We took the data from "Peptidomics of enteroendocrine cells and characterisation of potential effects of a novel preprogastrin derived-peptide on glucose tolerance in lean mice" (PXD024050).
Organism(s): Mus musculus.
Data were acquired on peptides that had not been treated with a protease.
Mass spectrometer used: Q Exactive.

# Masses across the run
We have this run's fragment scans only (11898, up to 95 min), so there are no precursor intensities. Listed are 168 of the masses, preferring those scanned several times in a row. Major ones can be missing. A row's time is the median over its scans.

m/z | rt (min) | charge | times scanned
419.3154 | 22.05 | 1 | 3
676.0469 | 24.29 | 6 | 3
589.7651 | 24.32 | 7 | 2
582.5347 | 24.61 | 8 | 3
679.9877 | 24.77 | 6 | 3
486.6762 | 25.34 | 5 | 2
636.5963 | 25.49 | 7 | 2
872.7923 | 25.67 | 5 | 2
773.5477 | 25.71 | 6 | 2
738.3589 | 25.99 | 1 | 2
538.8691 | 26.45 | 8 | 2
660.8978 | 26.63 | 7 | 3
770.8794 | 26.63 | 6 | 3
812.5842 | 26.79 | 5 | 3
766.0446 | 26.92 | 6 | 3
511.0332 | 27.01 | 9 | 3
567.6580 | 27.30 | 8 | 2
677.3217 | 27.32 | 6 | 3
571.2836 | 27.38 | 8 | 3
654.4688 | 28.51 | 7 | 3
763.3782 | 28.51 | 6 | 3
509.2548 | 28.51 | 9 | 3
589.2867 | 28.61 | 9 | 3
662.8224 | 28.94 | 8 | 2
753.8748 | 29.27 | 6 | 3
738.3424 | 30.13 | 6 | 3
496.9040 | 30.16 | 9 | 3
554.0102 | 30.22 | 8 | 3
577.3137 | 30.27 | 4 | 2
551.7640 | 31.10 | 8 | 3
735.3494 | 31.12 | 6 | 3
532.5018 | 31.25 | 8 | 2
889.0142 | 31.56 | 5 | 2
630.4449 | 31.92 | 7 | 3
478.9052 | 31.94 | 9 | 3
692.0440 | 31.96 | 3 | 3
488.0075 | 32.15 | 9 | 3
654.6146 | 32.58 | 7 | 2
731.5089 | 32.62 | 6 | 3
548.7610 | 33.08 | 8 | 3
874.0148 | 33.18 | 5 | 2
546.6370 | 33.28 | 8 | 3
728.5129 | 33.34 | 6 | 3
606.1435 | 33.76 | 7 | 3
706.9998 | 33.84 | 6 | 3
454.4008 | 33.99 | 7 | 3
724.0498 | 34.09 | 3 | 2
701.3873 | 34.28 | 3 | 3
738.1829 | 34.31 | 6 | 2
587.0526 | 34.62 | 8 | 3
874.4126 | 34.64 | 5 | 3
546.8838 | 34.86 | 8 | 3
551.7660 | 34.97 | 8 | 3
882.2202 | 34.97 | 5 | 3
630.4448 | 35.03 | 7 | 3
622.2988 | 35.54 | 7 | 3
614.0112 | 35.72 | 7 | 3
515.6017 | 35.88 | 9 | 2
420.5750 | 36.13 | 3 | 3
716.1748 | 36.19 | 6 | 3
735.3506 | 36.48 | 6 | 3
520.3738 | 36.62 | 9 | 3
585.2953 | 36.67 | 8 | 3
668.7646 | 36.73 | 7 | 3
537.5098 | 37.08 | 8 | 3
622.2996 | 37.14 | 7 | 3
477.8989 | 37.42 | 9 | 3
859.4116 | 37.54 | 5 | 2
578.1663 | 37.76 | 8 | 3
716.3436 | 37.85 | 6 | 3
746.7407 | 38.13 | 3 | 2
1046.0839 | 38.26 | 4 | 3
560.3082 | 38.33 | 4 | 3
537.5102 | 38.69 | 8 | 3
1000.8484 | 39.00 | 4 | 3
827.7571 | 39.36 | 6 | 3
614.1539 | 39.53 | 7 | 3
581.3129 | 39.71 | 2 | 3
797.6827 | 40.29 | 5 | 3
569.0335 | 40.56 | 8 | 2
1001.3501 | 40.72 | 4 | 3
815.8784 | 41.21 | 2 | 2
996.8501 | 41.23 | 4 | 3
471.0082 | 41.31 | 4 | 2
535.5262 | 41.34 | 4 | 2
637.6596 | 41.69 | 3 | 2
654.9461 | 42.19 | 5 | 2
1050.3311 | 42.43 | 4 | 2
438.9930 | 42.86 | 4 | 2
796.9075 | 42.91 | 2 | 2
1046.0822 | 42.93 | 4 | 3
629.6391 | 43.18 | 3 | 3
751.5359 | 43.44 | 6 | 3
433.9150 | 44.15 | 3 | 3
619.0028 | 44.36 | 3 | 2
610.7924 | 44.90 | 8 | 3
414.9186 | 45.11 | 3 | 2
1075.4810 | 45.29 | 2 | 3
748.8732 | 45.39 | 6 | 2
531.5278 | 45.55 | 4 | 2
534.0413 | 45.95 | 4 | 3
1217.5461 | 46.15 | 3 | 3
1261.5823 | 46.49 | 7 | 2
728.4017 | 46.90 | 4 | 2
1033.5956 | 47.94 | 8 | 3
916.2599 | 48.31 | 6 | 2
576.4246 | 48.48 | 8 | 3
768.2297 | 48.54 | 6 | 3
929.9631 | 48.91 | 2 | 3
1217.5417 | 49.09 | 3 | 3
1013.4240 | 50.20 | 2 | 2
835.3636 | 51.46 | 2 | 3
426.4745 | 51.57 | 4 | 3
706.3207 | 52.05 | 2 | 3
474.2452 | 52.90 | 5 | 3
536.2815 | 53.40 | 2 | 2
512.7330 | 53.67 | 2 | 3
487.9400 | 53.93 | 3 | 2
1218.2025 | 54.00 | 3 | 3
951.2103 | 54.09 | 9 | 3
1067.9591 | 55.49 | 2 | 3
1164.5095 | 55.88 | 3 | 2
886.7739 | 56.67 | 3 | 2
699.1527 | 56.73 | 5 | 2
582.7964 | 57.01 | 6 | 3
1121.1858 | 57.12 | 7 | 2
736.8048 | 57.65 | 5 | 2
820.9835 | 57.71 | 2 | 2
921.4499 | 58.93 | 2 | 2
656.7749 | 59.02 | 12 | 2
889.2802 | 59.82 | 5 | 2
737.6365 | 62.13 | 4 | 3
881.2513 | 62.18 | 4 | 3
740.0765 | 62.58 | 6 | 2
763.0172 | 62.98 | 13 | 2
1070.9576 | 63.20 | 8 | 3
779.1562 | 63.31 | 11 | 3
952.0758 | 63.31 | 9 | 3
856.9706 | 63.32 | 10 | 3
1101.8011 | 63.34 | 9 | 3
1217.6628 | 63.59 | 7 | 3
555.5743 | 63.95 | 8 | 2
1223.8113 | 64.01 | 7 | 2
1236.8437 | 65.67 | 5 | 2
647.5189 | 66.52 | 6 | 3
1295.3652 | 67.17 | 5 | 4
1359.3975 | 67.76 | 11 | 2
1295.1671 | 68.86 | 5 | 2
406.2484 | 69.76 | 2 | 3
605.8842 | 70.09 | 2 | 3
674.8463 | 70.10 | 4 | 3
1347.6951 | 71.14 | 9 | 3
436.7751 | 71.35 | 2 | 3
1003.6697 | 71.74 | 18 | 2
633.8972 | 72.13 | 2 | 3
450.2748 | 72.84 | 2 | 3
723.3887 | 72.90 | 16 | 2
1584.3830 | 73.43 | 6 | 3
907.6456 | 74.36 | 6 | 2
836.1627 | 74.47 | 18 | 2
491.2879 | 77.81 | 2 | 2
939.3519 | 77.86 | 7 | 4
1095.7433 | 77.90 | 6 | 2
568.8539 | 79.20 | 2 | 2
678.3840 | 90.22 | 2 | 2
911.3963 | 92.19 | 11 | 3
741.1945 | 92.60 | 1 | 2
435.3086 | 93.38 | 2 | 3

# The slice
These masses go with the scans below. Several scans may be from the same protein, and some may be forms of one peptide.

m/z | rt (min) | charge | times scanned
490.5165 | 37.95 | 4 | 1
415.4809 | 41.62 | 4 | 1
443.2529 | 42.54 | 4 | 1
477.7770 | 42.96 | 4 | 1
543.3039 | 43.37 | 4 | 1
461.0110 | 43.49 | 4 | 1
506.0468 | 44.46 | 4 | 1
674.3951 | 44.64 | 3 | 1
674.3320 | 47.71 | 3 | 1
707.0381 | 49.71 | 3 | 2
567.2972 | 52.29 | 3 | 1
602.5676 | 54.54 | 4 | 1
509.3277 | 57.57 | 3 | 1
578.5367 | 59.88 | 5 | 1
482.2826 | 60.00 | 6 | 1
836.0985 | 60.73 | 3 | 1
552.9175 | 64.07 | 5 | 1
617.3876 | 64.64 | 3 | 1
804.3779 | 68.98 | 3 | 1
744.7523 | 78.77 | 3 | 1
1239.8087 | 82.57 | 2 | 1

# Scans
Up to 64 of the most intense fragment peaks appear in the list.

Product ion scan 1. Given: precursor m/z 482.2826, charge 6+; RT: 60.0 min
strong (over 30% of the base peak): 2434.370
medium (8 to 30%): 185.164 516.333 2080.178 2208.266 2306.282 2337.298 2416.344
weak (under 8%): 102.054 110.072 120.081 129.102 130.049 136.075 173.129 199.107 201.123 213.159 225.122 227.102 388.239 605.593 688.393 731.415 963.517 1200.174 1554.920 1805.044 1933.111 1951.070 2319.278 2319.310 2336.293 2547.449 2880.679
Interpreted peaks:
ion	m/z
y4	516.333
y13	1554.920
y15	1805.044
y16	1933.111
y17	2080.178
y18	2208.266
y19	2337.298
y20	2434.370
y21	2547.449
b1	130.049
y1-18	129.102
y19-18	2319.310
y20-18	2416.344
b2-18	225.122
a1	102.054
int. LV-28	185.164
int. PE-28	199.107
int. LV	213.159
int. PE	227.102
immonium H	110.072
immonium F	120.081
Leading candidate: [Acetyl]-SLVIPEKFQHILRVLNTNIDGRRK
Assignment confidence: 90%
Alternative assignments: none found
From: Small ribosomal subunit protein uS13 (Rps18, P62270)

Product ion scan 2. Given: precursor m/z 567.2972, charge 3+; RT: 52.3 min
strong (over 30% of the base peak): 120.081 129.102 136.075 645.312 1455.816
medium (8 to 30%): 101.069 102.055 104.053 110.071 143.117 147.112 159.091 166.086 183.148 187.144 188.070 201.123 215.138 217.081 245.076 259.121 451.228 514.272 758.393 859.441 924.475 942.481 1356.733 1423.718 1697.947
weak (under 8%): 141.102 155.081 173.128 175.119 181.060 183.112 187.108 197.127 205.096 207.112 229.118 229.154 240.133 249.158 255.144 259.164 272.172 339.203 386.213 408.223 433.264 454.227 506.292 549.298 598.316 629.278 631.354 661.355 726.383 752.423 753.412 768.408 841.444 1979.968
Interpreted peaks:
ion	m/z
y1	175.119
y2	272.172
y3	386.213
y4	514.272
y5	645.312
y6	758.393
y7	859.441
y11	1356.733
y12	1455.816
b2	245.076
b5	629.278
b7	841.444
b8	942.481
y2-17	255.144
b8-18	924.475
a2	217.081
immonium Q	101.069
immonium E	102.055
immonium M	104.053
Leading candidate: DEVERVITIMQNPR
Assignment confidence: 99%
Alternative assignments: none found
From: Small ribosomal subunit protein uS13 (Rps18, P62270)

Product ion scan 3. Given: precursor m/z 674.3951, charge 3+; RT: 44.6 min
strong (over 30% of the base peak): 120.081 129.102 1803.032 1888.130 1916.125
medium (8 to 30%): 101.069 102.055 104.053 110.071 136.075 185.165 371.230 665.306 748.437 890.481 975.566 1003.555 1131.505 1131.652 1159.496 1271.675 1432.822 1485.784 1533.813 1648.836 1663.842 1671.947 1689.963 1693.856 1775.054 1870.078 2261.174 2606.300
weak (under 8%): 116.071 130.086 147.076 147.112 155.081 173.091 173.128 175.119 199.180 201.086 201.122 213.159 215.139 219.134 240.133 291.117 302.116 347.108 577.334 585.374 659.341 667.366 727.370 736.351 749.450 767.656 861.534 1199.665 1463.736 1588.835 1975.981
Interpreted peaks:
ion	m/z
y2	219.134
b2	215.139
b7	890.481
b8	1003.555
b9	1131.652
b11^2	667.366
b12	1432.822
b14	1689.963
b15	1803.032
b16	1916.125
y2-18	201.122
b14-18	1671.947
a8	975.566
a16	1888.130
int. KEL	371.230
immonium E	102.055
immonium F	120.081
Leading candidate: LTERKDFIKTTVKELIS
Assignment confidence: 99%
Alternative assignments: none found
From: Protein DEK (Dek, Q7TNV0)

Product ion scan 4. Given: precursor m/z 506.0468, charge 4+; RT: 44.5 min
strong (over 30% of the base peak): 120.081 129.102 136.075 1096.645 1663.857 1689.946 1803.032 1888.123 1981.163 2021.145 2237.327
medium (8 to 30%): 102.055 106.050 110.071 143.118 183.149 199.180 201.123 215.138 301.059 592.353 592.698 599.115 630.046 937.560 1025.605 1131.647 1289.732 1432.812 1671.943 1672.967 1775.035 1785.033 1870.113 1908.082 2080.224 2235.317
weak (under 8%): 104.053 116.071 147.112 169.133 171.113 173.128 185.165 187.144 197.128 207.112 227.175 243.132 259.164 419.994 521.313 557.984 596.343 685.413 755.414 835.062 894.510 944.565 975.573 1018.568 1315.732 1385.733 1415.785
Same neutral mass as scan 3, in a different charge state and at about the same time. Shared peaks include that scan's b2, b9, b12, b14 and b15.
Interpreted peaks:
ion	m/z
y1	106.050
y16	1908.082
b2	215.138
b9	1131.647
b12	1432.812
b14	1689.946
b15	1803.032
y2-18	201.123
b2-18	197.128
b11-18	1315.732
b12-17	1415.785
b14-18	1671.943
b15-18	1785.033
a2	187.144
a15	1775.035
immonium E	102.055
immonium F	120.081
Leading candidate: LTERKDFIKTTVKELIS
Assignment confidence: 90%
Alternative assignments: none found
From: Protein DEK (Dek, Q7TNV0)

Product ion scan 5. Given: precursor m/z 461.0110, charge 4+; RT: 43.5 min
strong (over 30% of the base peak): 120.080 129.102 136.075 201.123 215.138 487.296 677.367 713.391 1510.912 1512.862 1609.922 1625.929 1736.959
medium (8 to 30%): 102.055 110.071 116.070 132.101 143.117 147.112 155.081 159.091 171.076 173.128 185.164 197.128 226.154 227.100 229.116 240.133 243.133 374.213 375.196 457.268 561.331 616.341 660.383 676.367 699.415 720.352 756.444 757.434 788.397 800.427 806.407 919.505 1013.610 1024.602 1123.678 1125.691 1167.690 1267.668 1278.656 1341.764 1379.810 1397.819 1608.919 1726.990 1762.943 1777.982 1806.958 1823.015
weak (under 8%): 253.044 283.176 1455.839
Interpreted peaks:
ion	m/z
y3	374.213
y4	487.296
y5	616.341
y6	713.391
y12	1397.819
y12^2	699.415
y13	1510.912
y14	1625.929
y15	1726.990
b7	800.427
y12-18	1379.810
y14-17	1608.919
immonium E	102.055
y14-17 M+1	1609.922
Leading candidate: NTDLSRILKSPEIQRA
Assignment confidence: 99%
Alternative assignments: none found
From: Large ribosomal subunit protein uL4 (Rpl4, Q9D8E6)

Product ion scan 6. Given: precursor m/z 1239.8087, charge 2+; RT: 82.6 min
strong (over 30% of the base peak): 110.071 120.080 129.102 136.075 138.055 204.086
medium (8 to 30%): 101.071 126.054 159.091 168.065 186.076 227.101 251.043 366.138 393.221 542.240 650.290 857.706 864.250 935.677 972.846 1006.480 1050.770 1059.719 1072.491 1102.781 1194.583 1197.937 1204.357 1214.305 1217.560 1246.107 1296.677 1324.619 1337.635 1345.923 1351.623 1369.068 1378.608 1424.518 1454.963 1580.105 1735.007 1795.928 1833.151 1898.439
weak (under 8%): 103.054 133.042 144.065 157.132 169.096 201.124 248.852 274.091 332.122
Interpreted peaks: no assignments
Leading candidate: unidentified

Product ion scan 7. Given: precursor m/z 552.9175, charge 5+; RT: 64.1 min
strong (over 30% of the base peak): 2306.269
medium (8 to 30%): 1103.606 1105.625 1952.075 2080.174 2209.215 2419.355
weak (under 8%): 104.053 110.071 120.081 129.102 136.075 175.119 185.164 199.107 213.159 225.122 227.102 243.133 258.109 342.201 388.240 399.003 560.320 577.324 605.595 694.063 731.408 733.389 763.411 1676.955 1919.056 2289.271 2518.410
Relative to scan 1, this peptide measures about 128.10 Da lighter. Moved by the same mass: scan 1's y4 to 388.240 (y3 here), y15 to 1676.955 (y14 here), y17 to 1952.075 (y16 here), y18 to 2080.174 (y17 here), y19 to 2209.215 (y18 here).
Interpreted peaks:
ion	m/z
y1	175.119
y3	388.240
y14	1676.955
y16	1952.075
y17	2080.174
y17^3	694.063
y18	2209.215
y19	2306.269
y20	2419.355
y21	2518.410
b2	243.133
b3	342.201
b2-18	225.122
int. LV-28	185.164
int. PE-28	199.107
int. LV	213.159
int. PE	227.102
immonium H	110.071
immonium F	120.081
Leading candidate: [Acetyl]-SLVIPEKFQHILRVLNTNIDGRR
Assignment confidence: 90%
Alternative assignments: none found
From: Small ribosomal subunit protein uS13 (Rps18, P62270)

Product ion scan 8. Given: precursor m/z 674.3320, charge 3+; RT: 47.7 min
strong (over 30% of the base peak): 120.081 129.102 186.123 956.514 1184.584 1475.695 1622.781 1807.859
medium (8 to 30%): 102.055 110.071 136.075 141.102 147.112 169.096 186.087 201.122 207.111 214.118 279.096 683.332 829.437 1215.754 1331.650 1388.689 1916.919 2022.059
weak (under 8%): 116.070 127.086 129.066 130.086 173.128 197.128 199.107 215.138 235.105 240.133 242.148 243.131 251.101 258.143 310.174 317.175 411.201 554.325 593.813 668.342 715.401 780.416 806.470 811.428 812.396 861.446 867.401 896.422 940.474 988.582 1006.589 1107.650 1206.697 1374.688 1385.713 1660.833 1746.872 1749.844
Interpreted peaks:
ion	m/z
y1	147.112
y2	310.174
y6	683.332
y7	811.428
y8	940.474
y10	1184.584
y11	1331.650
y12	1388.689
y13	1475.695
y14	1622.781
y16	1807.859
b2	214.118
y1-18	129.102
y1-17	130.086
y15-17^2	867.401
a2	186.123
int. GQ	186.087
int. FS-28	207.111
int. FS	235.105
int. EK-18	240.133
int. EK	258.143
immonium E	102.055
immonium F	120.081
immonium Y	136.075
Leading candidate: NVGQFSGFPFEKGSTQYK
Assignment confidence: 99%
Alternative assignments: none found
From: Protein DEK (Dek, Q7TNV0)

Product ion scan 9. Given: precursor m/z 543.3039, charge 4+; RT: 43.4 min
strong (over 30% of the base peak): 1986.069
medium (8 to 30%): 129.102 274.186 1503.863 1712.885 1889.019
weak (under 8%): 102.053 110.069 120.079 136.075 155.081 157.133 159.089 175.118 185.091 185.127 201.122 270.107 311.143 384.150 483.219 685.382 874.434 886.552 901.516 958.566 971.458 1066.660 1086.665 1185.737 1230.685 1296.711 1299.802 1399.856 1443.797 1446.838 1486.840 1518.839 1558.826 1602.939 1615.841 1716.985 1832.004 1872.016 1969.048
Interpreted peaks:
ion	m/z
y8	886.552
y13	1486.840
y16	1832.004
y17	1889.019
y18	1986.069
b2	185.127
y6-17	685.382
y17-17	1872.016
y18-17	1969.048
a2	157.133
int. PG	155.081
Leading candidate: LAPGITMSEIDRIAQNIIKS
Assignment confidence: 85%
Alternative assignments: none found
From: Nuclear receptor ROR-beta (Rorb, Q8R1B8)

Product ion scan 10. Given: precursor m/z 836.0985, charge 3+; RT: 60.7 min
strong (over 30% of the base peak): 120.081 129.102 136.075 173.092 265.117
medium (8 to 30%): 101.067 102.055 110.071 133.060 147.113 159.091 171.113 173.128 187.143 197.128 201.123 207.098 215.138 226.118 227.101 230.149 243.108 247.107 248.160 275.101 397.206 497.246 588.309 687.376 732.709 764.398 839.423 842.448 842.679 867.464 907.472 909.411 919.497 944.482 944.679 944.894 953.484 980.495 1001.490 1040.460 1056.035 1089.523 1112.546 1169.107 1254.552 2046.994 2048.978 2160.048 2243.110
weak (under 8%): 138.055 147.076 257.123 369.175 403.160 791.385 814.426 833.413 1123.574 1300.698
Interpreted peaks:
ion	m/z
y1	133.060
b4	497.246
b7	909.411
b8	1040.460
b10	1254.552
b17	2046.994
b19-18	2243.110
immonium E	102.055
immonium W	159.091
Leading candidate: RNPEPWEMVDPTQPQKLITIN
Assignment confidence: 90%
Alternative assignments: none found
From: Normal mucosa of esophagus-specific gene 1 protein (Nmes1, Q810Q5)

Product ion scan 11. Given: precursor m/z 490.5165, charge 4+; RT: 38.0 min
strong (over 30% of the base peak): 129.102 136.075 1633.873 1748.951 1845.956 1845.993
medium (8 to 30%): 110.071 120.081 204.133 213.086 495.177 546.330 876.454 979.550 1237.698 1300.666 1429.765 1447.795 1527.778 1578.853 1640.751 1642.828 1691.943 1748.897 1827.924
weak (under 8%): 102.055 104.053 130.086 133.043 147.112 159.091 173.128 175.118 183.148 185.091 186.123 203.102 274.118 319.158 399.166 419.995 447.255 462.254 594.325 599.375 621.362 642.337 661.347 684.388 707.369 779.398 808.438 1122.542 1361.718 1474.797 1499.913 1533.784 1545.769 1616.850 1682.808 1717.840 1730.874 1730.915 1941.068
Interpreted peaks:
ion	m/z
y1	147.112
y2	204.133
y3	319.158
y4	447.255
y6	661.347
y10^2	594.325
y12	1447.795
y13	1633.873
y14	1748.897
y15	1845.956
b11^2	707.369
y1-18	129.102
y1-17	130.086
y2-18	186.123
y13-17	1616.850
y13-18^2	808.438
a2	183.148
int. PDW	399.166
immonium F	120.081
immonium W	159.091
Leading candidate: IPDWFLNRQKDVKDGK
Assignment confidence: 99%
Alternative assignments: none found
From: Small ribosomal subunit protein uS13 (Rps18, P62270)

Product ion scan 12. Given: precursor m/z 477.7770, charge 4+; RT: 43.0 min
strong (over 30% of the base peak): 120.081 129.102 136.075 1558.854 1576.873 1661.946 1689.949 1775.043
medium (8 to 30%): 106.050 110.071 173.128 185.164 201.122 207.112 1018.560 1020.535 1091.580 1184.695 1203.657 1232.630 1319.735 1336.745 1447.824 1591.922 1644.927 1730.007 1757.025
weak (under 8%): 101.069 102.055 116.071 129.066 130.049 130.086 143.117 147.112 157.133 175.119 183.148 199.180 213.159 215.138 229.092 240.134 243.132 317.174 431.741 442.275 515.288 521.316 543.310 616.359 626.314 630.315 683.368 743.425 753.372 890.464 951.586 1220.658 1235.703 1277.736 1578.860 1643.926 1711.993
Against scan 4, the neutral mass is about 113.08 Da lighter. The peaks in common include that scan's y1. Moved by the same mass: that scan's b9 to 1018.560 (b8 here), b12 to 1319.735 (b11 here), b14 to 1576.873 (b13 here), b15 to 1689.949 (b14 here).
Interpreted peaks:
ion	m/z
y1	106.050
b4	515.288
b5	630.315
b7	890.464
b8	1018.560
b10	1220.658
b11	1319.735
b12	1447.824
b13	1576.873
b14	1689.949
y2-18	201.122
b10-17	1203.657
b13-18	1558.854
a14	1661.946
immonium E	102.055
immonium F	120.081
Leading candidate: TERKDFIKTTVKELIS
Assignment confidence: 99%
Alternative assignments: none found
From: Protein DEK (Dek, Q7TNV0)

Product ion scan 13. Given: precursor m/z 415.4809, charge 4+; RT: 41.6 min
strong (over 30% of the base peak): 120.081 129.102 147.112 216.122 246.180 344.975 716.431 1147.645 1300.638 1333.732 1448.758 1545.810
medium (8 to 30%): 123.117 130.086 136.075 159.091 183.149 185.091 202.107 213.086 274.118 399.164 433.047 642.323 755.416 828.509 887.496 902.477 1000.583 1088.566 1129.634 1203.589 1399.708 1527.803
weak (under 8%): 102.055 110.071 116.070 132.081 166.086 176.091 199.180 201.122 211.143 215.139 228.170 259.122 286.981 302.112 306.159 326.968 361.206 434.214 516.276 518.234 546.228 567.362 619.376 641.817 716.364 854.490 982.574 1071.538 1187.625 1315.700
Compared with scan 11, the neutral mass is about 300.14 Da lighter. Shared peaks include scan 11's y1. Shifted by that mass: scan 11's y6 to 361.206 (y3 here), y12 to 1147.645 (y9 here), y13 to 1333.732 (y10 here), y14 to 1448.758 (y11 here), y15 to 1545.810 (y12 here).
Interpreted peaks:
ion	m/z
y1	147.112
y2	246.180
y3	361.206
y7	887.496
y8	1000.583
y9	1147.645
y10	1333.732
y11	1448.758
y12	1545.810
b2	211.143
y1-18	129.102
y1-17	130.086
y2-18	228.170
y8-18	982.574
y9-18	1129.634
y11-17^2	716.364
y12-18	1527.803
a2	183.149
int. PD-28	185.091
int. PD	213.086
int. DW-28	274.118
int. DW	302.112
int. PDW	399.164
int. PDWF	546.228
immonium F	120.081
immonium W	159.091
Leading candidate: IPDWFLNRQKDVK
Assignment confidence: 99%
Alternative assignments: none found
From: Small ribosomal subunit protein uS13 (Rps18, P62270)

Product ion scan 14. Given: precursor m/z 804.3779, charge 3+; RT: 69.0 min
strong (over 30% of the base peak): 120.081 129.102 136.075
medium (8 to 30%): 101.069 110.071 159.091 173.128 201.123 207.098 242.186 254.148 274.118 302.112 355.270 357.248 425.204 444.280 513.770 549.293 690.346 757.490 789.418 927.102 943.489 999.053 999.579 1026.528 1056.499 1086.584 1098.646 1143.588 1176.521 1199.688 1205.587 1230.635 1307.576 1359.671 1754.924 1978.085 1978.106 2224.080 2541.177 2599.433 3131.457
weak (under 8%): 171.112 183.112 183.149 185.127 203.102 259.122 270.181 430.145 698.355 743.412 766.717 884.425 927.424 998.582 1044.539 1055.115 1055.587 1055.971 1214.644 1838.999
Interpreted peaks: no assignments
Leading candidate: unknown

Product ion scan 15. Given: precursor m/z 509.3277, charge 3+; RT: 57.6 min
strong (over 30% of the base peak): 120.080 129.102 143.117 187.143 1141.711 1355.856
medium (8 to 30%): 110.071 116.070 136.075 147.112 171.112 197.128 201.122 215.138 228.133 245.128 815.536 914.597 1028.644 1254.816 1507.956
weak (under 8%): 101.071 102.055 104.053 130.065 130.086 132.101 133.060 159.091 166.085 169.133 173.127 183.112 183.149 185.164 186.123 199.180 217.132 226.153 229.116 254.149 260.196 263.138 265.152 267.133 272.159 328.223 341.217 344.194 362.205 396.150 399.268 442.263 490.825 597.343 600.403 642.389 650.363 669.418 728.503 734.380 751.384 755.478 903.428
Interpreted peaks:
ion	m/z
y1	147.112
y2	260.196
y3^2	187.143
y5	600.403
y6	728.503
y7	815.536
y8	914.597
y9	1028.644
y10	1141.711
y11	1254.816
y12	1355.856
b2	171.112
b3	272.159
y1-18	129.102
y1-17	130.086
y7-18^2	399.268
y12-18^2	669.418
b3-18	254.149
a2	143.117
int. IT-18	197.128
int. IT	215.138
int. LN	228.133
int. ITL	328.223
int. LLN	341.217
int. TLLN	442.263
Leading candidate: GITLLNVSKLNILK
Assignment confidence: 99%
Alternative assignments: none found
From: Large ribosomal subunit protein uL4 (Rpl4, Q9D8E6)

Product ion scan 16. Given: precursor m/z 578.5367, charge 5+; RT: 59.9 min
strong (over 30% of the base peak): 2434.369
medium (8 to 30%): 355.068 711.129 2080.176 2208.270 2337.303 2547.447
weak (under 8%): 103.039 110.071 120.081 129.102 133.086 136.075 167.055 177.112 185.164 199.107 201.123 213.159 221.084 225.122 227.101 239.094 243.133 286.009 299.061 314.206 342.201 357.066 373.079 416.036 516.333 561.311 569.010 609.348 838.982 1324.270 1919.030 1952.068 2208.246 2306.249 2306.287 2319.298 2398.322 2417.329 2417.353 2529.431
The same neutral mass as scan 1, in a different charge state and at about the same time. The peaks in common include scan 1's y4, y17, y18, y19, y20 and y21.
Interpreted peaks:
ion	m/z
y4	516.333
y17	2080.176
y18	2208.270
y19	2337.303
y20	2434.369
y21	2547.447
b2	243.133
b3	342.201
y1-18	129.102
y19-18	2319.298
y20-17	2417.353
y21-18	2529.431
b2-18	225.122
a3	314.206
int. LV-28	185.164
int. PE-28	199.107
int. LV	213.159
int. PE	227.101
immonium H	110.071
immonium F	120.081
Leading candidate: [Acetyl]-SLVIPEKFQHILRVLNTNIDGRRK
Assignment confidence: 90%
Alternative assignments: none found
From: Small ribosomal subunit protein uS13 (Rps18, P62270)

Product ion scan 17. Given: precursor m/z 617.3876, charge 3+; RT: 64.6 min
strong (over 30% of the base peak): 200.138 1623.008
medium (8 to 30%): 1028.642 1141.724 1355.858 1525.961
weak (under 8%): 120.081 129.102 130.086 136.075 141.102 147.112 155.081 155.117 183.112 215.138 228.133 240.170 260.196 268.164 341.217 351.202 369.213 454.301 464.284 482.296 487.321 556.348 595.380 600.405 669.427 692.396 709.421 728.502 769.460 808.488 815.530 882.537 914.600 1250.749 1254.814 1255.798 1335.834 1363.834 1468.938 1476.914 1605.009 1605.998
Relative to scan 15, the neutral mass is about 324.18 Da heavier. The peaks in common include that scan's y5, y6, y7, y8, y9, y10, y11 and y12.
Interpreted peaks:
ion	m/z
y1	147.112
y2	260.196
y4	487.321
y5	600.405
y6	728.502
y7	815.530
y8	914.600
y9	1028.642
y10	1141.724
y11	1254.814
y12	1355.858
y13	1468.938
y14	1525.961
y15	1623.008
b2	228.133
b7	709.421
b12	1250.749
b13	1363.834
y1-18	129.102
y1-17	130.086
y12-18^2	669.427
y15-18	1605.009
y15-17	1605.998
b7-17	692.396
a2	200.138
a13	1335.834
int. PG	155.081
int. IT	215.138
int. IPG	268.164
int. LLN	341.217
int. PGIT	369.213
int. LNIL	454.301
int. PGITL	482.296
int. PGITLL	595.380
Leading candidate: NIPGITLLNVSKLNILK
Assignment confidence: 99%
Alternative assignments: none found
From: Large ribosomal subunit protein uL4 (Rpl4, Q9D8E6)

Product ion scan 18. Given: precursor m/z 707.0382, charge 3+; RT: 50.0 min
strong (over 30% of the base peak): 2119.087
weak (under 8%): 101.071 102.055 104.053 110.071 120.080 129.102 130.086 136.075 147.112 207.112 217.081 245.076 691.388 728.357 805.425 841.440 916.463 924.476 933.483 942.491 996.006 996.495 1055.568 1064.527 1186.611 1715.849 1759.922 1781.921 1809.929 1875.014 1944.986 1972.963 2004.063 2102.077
Compared with scan 2, the neutral mass is about 419.22 Da heavier. The peaks in common include that scan's b2, b7 and b8. Shifted by that mass: that scan's y2 to 691.388 (y5 here), y3 to 805.425 (y6 here), y4 to 933.483 (y7 here), y5 to 1064.527 (y8 here), y12 to 1875.014 (y15 here).
Interpreted peaks:
ion	m/z
y1	147.112
y5	691.388
y6	805.425
y7	933.483
y8	1064.527
y15	1875.014
y16	2004.063
b2	245.076
b6	728.357
b7	841.440
b8	942.491
b9	1055.568
b10	1186.611
b15	1809.929
b16	1972.963
y1-18	129.102
y1-17	130.086
y7-17	916.463
b8-18	924.476
a2	217.081
a15	1781.921
a16	1944.986
prec	2119.087
immonium Q	101.071
immonium E	102.055
immonium M	104.053
immonium Y	136.075
Leading candidate: DEVERVITIMQNPRQYK
Assignment confidence: 99%
Alternative assignments: none found
From: Small ribosomal subunit protein uS13 (Rps18, P62270)

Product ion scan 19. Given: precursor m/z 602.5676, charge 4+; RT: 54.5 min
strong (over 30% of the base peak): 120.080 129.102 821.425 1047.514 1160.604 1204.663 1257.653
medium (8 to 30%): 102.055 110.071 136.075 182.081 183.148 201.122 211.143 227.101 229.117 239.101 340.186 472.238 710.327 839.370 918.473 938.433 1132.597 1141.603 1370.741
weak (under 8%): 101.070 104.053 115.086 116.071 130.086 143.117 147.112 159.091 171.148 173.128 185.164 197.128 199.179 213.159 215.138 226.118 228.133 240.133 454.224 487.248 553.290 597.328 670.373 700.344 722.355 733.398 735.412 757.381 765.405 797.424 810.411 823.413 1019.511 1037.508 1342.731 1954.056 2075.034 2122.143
Interpreted peaks:
ion	m/z
y1	182.081
y2	239.101
y6	710.327
y7	839.370
y8	938.433
y9	1037.508
b6	722.355
b7	821.425
b8	918.473
b9	1047.514
b10	1160.604
b11	1257.653
b12	1370.741
b13^2	735.412
y9-18	1019.511
y10-18	1132.597
y12-18	1342.731
int. LP-28	183.148
int. LV-28	185.164
int. VP	197.128
int. EV-28	201.122
int. LP	211.143
int. LV	213.159
int. PE	227.101
int. EV	229.117
int. PEL	340.186
int. VEDK	472.238
immonium E	102.055
immonium H	110.071
immonium Y	136.075
Leading candidate: GHRIEEVPELPLVVEDKVEGY
Assignment confidence: 99%
Alternative assignments: none found
From: Large ribosomal subunit protein uL4 (Rpl4, Q9D8E6)

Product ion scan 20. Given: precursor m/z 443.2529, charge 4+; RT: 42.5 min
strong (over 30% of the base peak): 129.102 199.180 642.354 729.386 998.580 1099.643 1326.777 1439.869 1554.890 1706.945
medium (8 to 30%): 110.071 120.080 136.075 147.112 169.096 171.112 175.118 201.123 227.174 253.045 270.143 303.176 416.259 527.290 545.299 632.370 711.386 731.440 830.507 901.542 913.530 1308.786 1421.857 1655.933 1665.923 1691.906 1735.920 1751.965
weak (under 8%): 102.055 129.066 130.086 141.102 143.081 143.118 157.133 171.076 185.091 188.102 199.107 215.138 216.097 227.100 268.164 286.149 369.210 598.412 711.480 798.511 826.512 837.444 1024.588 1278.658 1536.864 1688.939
Against scan 5, this peptide measures about 71.03 Da lighter. Shifted by that mass: that scan's y3 to 303.176 (y2 here), y4 to 416.259 (y3 here), y5 to 545.299 (y4 here), y6 to 642.354 (y5 here), y12 to 1326.777 (y11 here).
Interpreted peaks:
ion	m/z
y1	175.118
y2	303.176
y3	416.259
y4	545.299
y5	642.354
y6	729.386
y11	1326.777
y12	1439.869
y13	1554.890
y14	1655.933
b2	216.097
y2-17	286.149
y4-18	527.290
y12-18	1421.857
a2	188.102
int. SP	185.091
int. PE-28	199.107
int. IL-28	199.180
int. LS	201.123
int. PE	227.100
int. IL	227.174
immonium E	102.055
Leading candidate: NTDLSRILKSPEIQR
Assignment confidence: 99%
Alternative assignments: none found
From: Large ribosomal subunit protein uL4 (Rpl4, Q9D8E6)

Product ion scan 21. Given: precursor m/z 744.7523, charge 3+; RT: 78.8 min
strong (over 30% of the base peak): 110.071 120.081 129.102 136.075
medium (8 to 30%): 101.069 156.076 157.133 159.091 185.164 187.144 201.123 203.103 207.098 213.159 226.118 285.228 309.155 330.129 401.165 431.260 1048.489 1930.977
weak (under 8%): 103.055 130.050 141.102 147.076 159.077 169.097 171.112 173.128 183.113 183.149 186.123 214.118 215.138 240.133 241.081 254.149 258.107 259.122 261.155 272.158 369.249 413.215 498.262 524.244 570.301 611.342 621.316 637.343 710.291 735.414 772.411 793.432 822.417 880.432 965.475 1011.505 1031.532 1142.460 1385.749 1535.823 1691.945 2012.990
Interpreted peaks: no assignments
Leading candidate: unidentified

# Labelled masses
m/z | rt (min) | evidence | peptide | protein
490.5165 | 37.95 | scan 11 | IPDWFLNRQKDVKDGK | Rps18
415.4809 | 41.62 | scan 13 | IPDWFLNRQKDVK | Rps18
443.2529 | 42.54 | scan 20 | NTDLSRILKSPEIQR | Rpl4
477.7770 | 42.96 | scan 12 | TERKDFIKTTVKELIS | Dek
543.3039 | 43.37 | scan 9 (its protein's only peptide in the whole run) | LAPGITMSEIDRIAQNIIKS | Rorb (rests on one peptide)
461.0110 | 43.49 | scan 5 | NTDLSRILKSPEIQRA | Rpl4
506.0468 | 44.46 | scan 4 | LTERKDFIKTTVKELIS | Dek
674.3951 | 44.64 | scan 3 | LTERKDFIKTTVKELIS | Dek
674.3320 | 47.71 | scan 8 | NVGQFSGFPFEKGSTQYK | Dek
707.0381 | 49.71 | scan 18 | DEVERVITIMQNPRQYK | Rps18
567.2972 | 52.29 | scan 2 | DEVERVITIMQNPR | Rps18
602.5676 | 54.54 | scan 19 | GHRIEEVPELPLVVEDKVEGY | Rpl4
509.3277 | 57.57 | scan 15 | GITLLNVSKLNILK | Rpl4
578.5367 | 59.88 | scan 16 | [Acetyl]-SLVIPEKFQHILRVLNTNIDGRRK | Rps18
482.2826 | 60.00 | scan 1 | [Acetyl]-SLVIPEKFQHILRVLNTNIDGRRK | Rps18
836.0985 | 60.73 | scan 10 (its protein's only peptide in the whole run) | RNPEPWEMVDPTQPQKLITIN | Nmes1 (rests on one peptide)
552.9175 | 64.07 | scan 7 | [Acetyl]-SLVIPEKFQHILRVLNTNIDGRR | Rps18
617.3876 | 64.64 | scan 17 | NIPGITLLNVSKLNILK | Rpl4
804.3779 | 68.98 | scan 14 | unknown | -
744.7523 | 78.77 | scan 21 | unknown | -
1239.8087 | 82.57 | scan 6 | unknown | -

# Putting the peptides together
- Scans 1, 2, 7, 11, 13, 16 and 18: 6 peptides of Small ribosomal subunit protein uS13 (Rps18, P62270). These scans cover residues 2-25 and 62-94 of its 152 residues.
- Scans 3, 4, 8 and 12: 3 peptides of Protein DEK (Dek, Q7TNV0). These scans cover residues 130-147 and 364-380 of its 380 residues.
- Scans 5, 15, 17, 19 and 20: 5 peptides of Large ribosomal subunit protein uL4 (Rpl4, Q9D8E6). These scans cover residues 141-161, 223-239 and 286-301 of its 419 residues.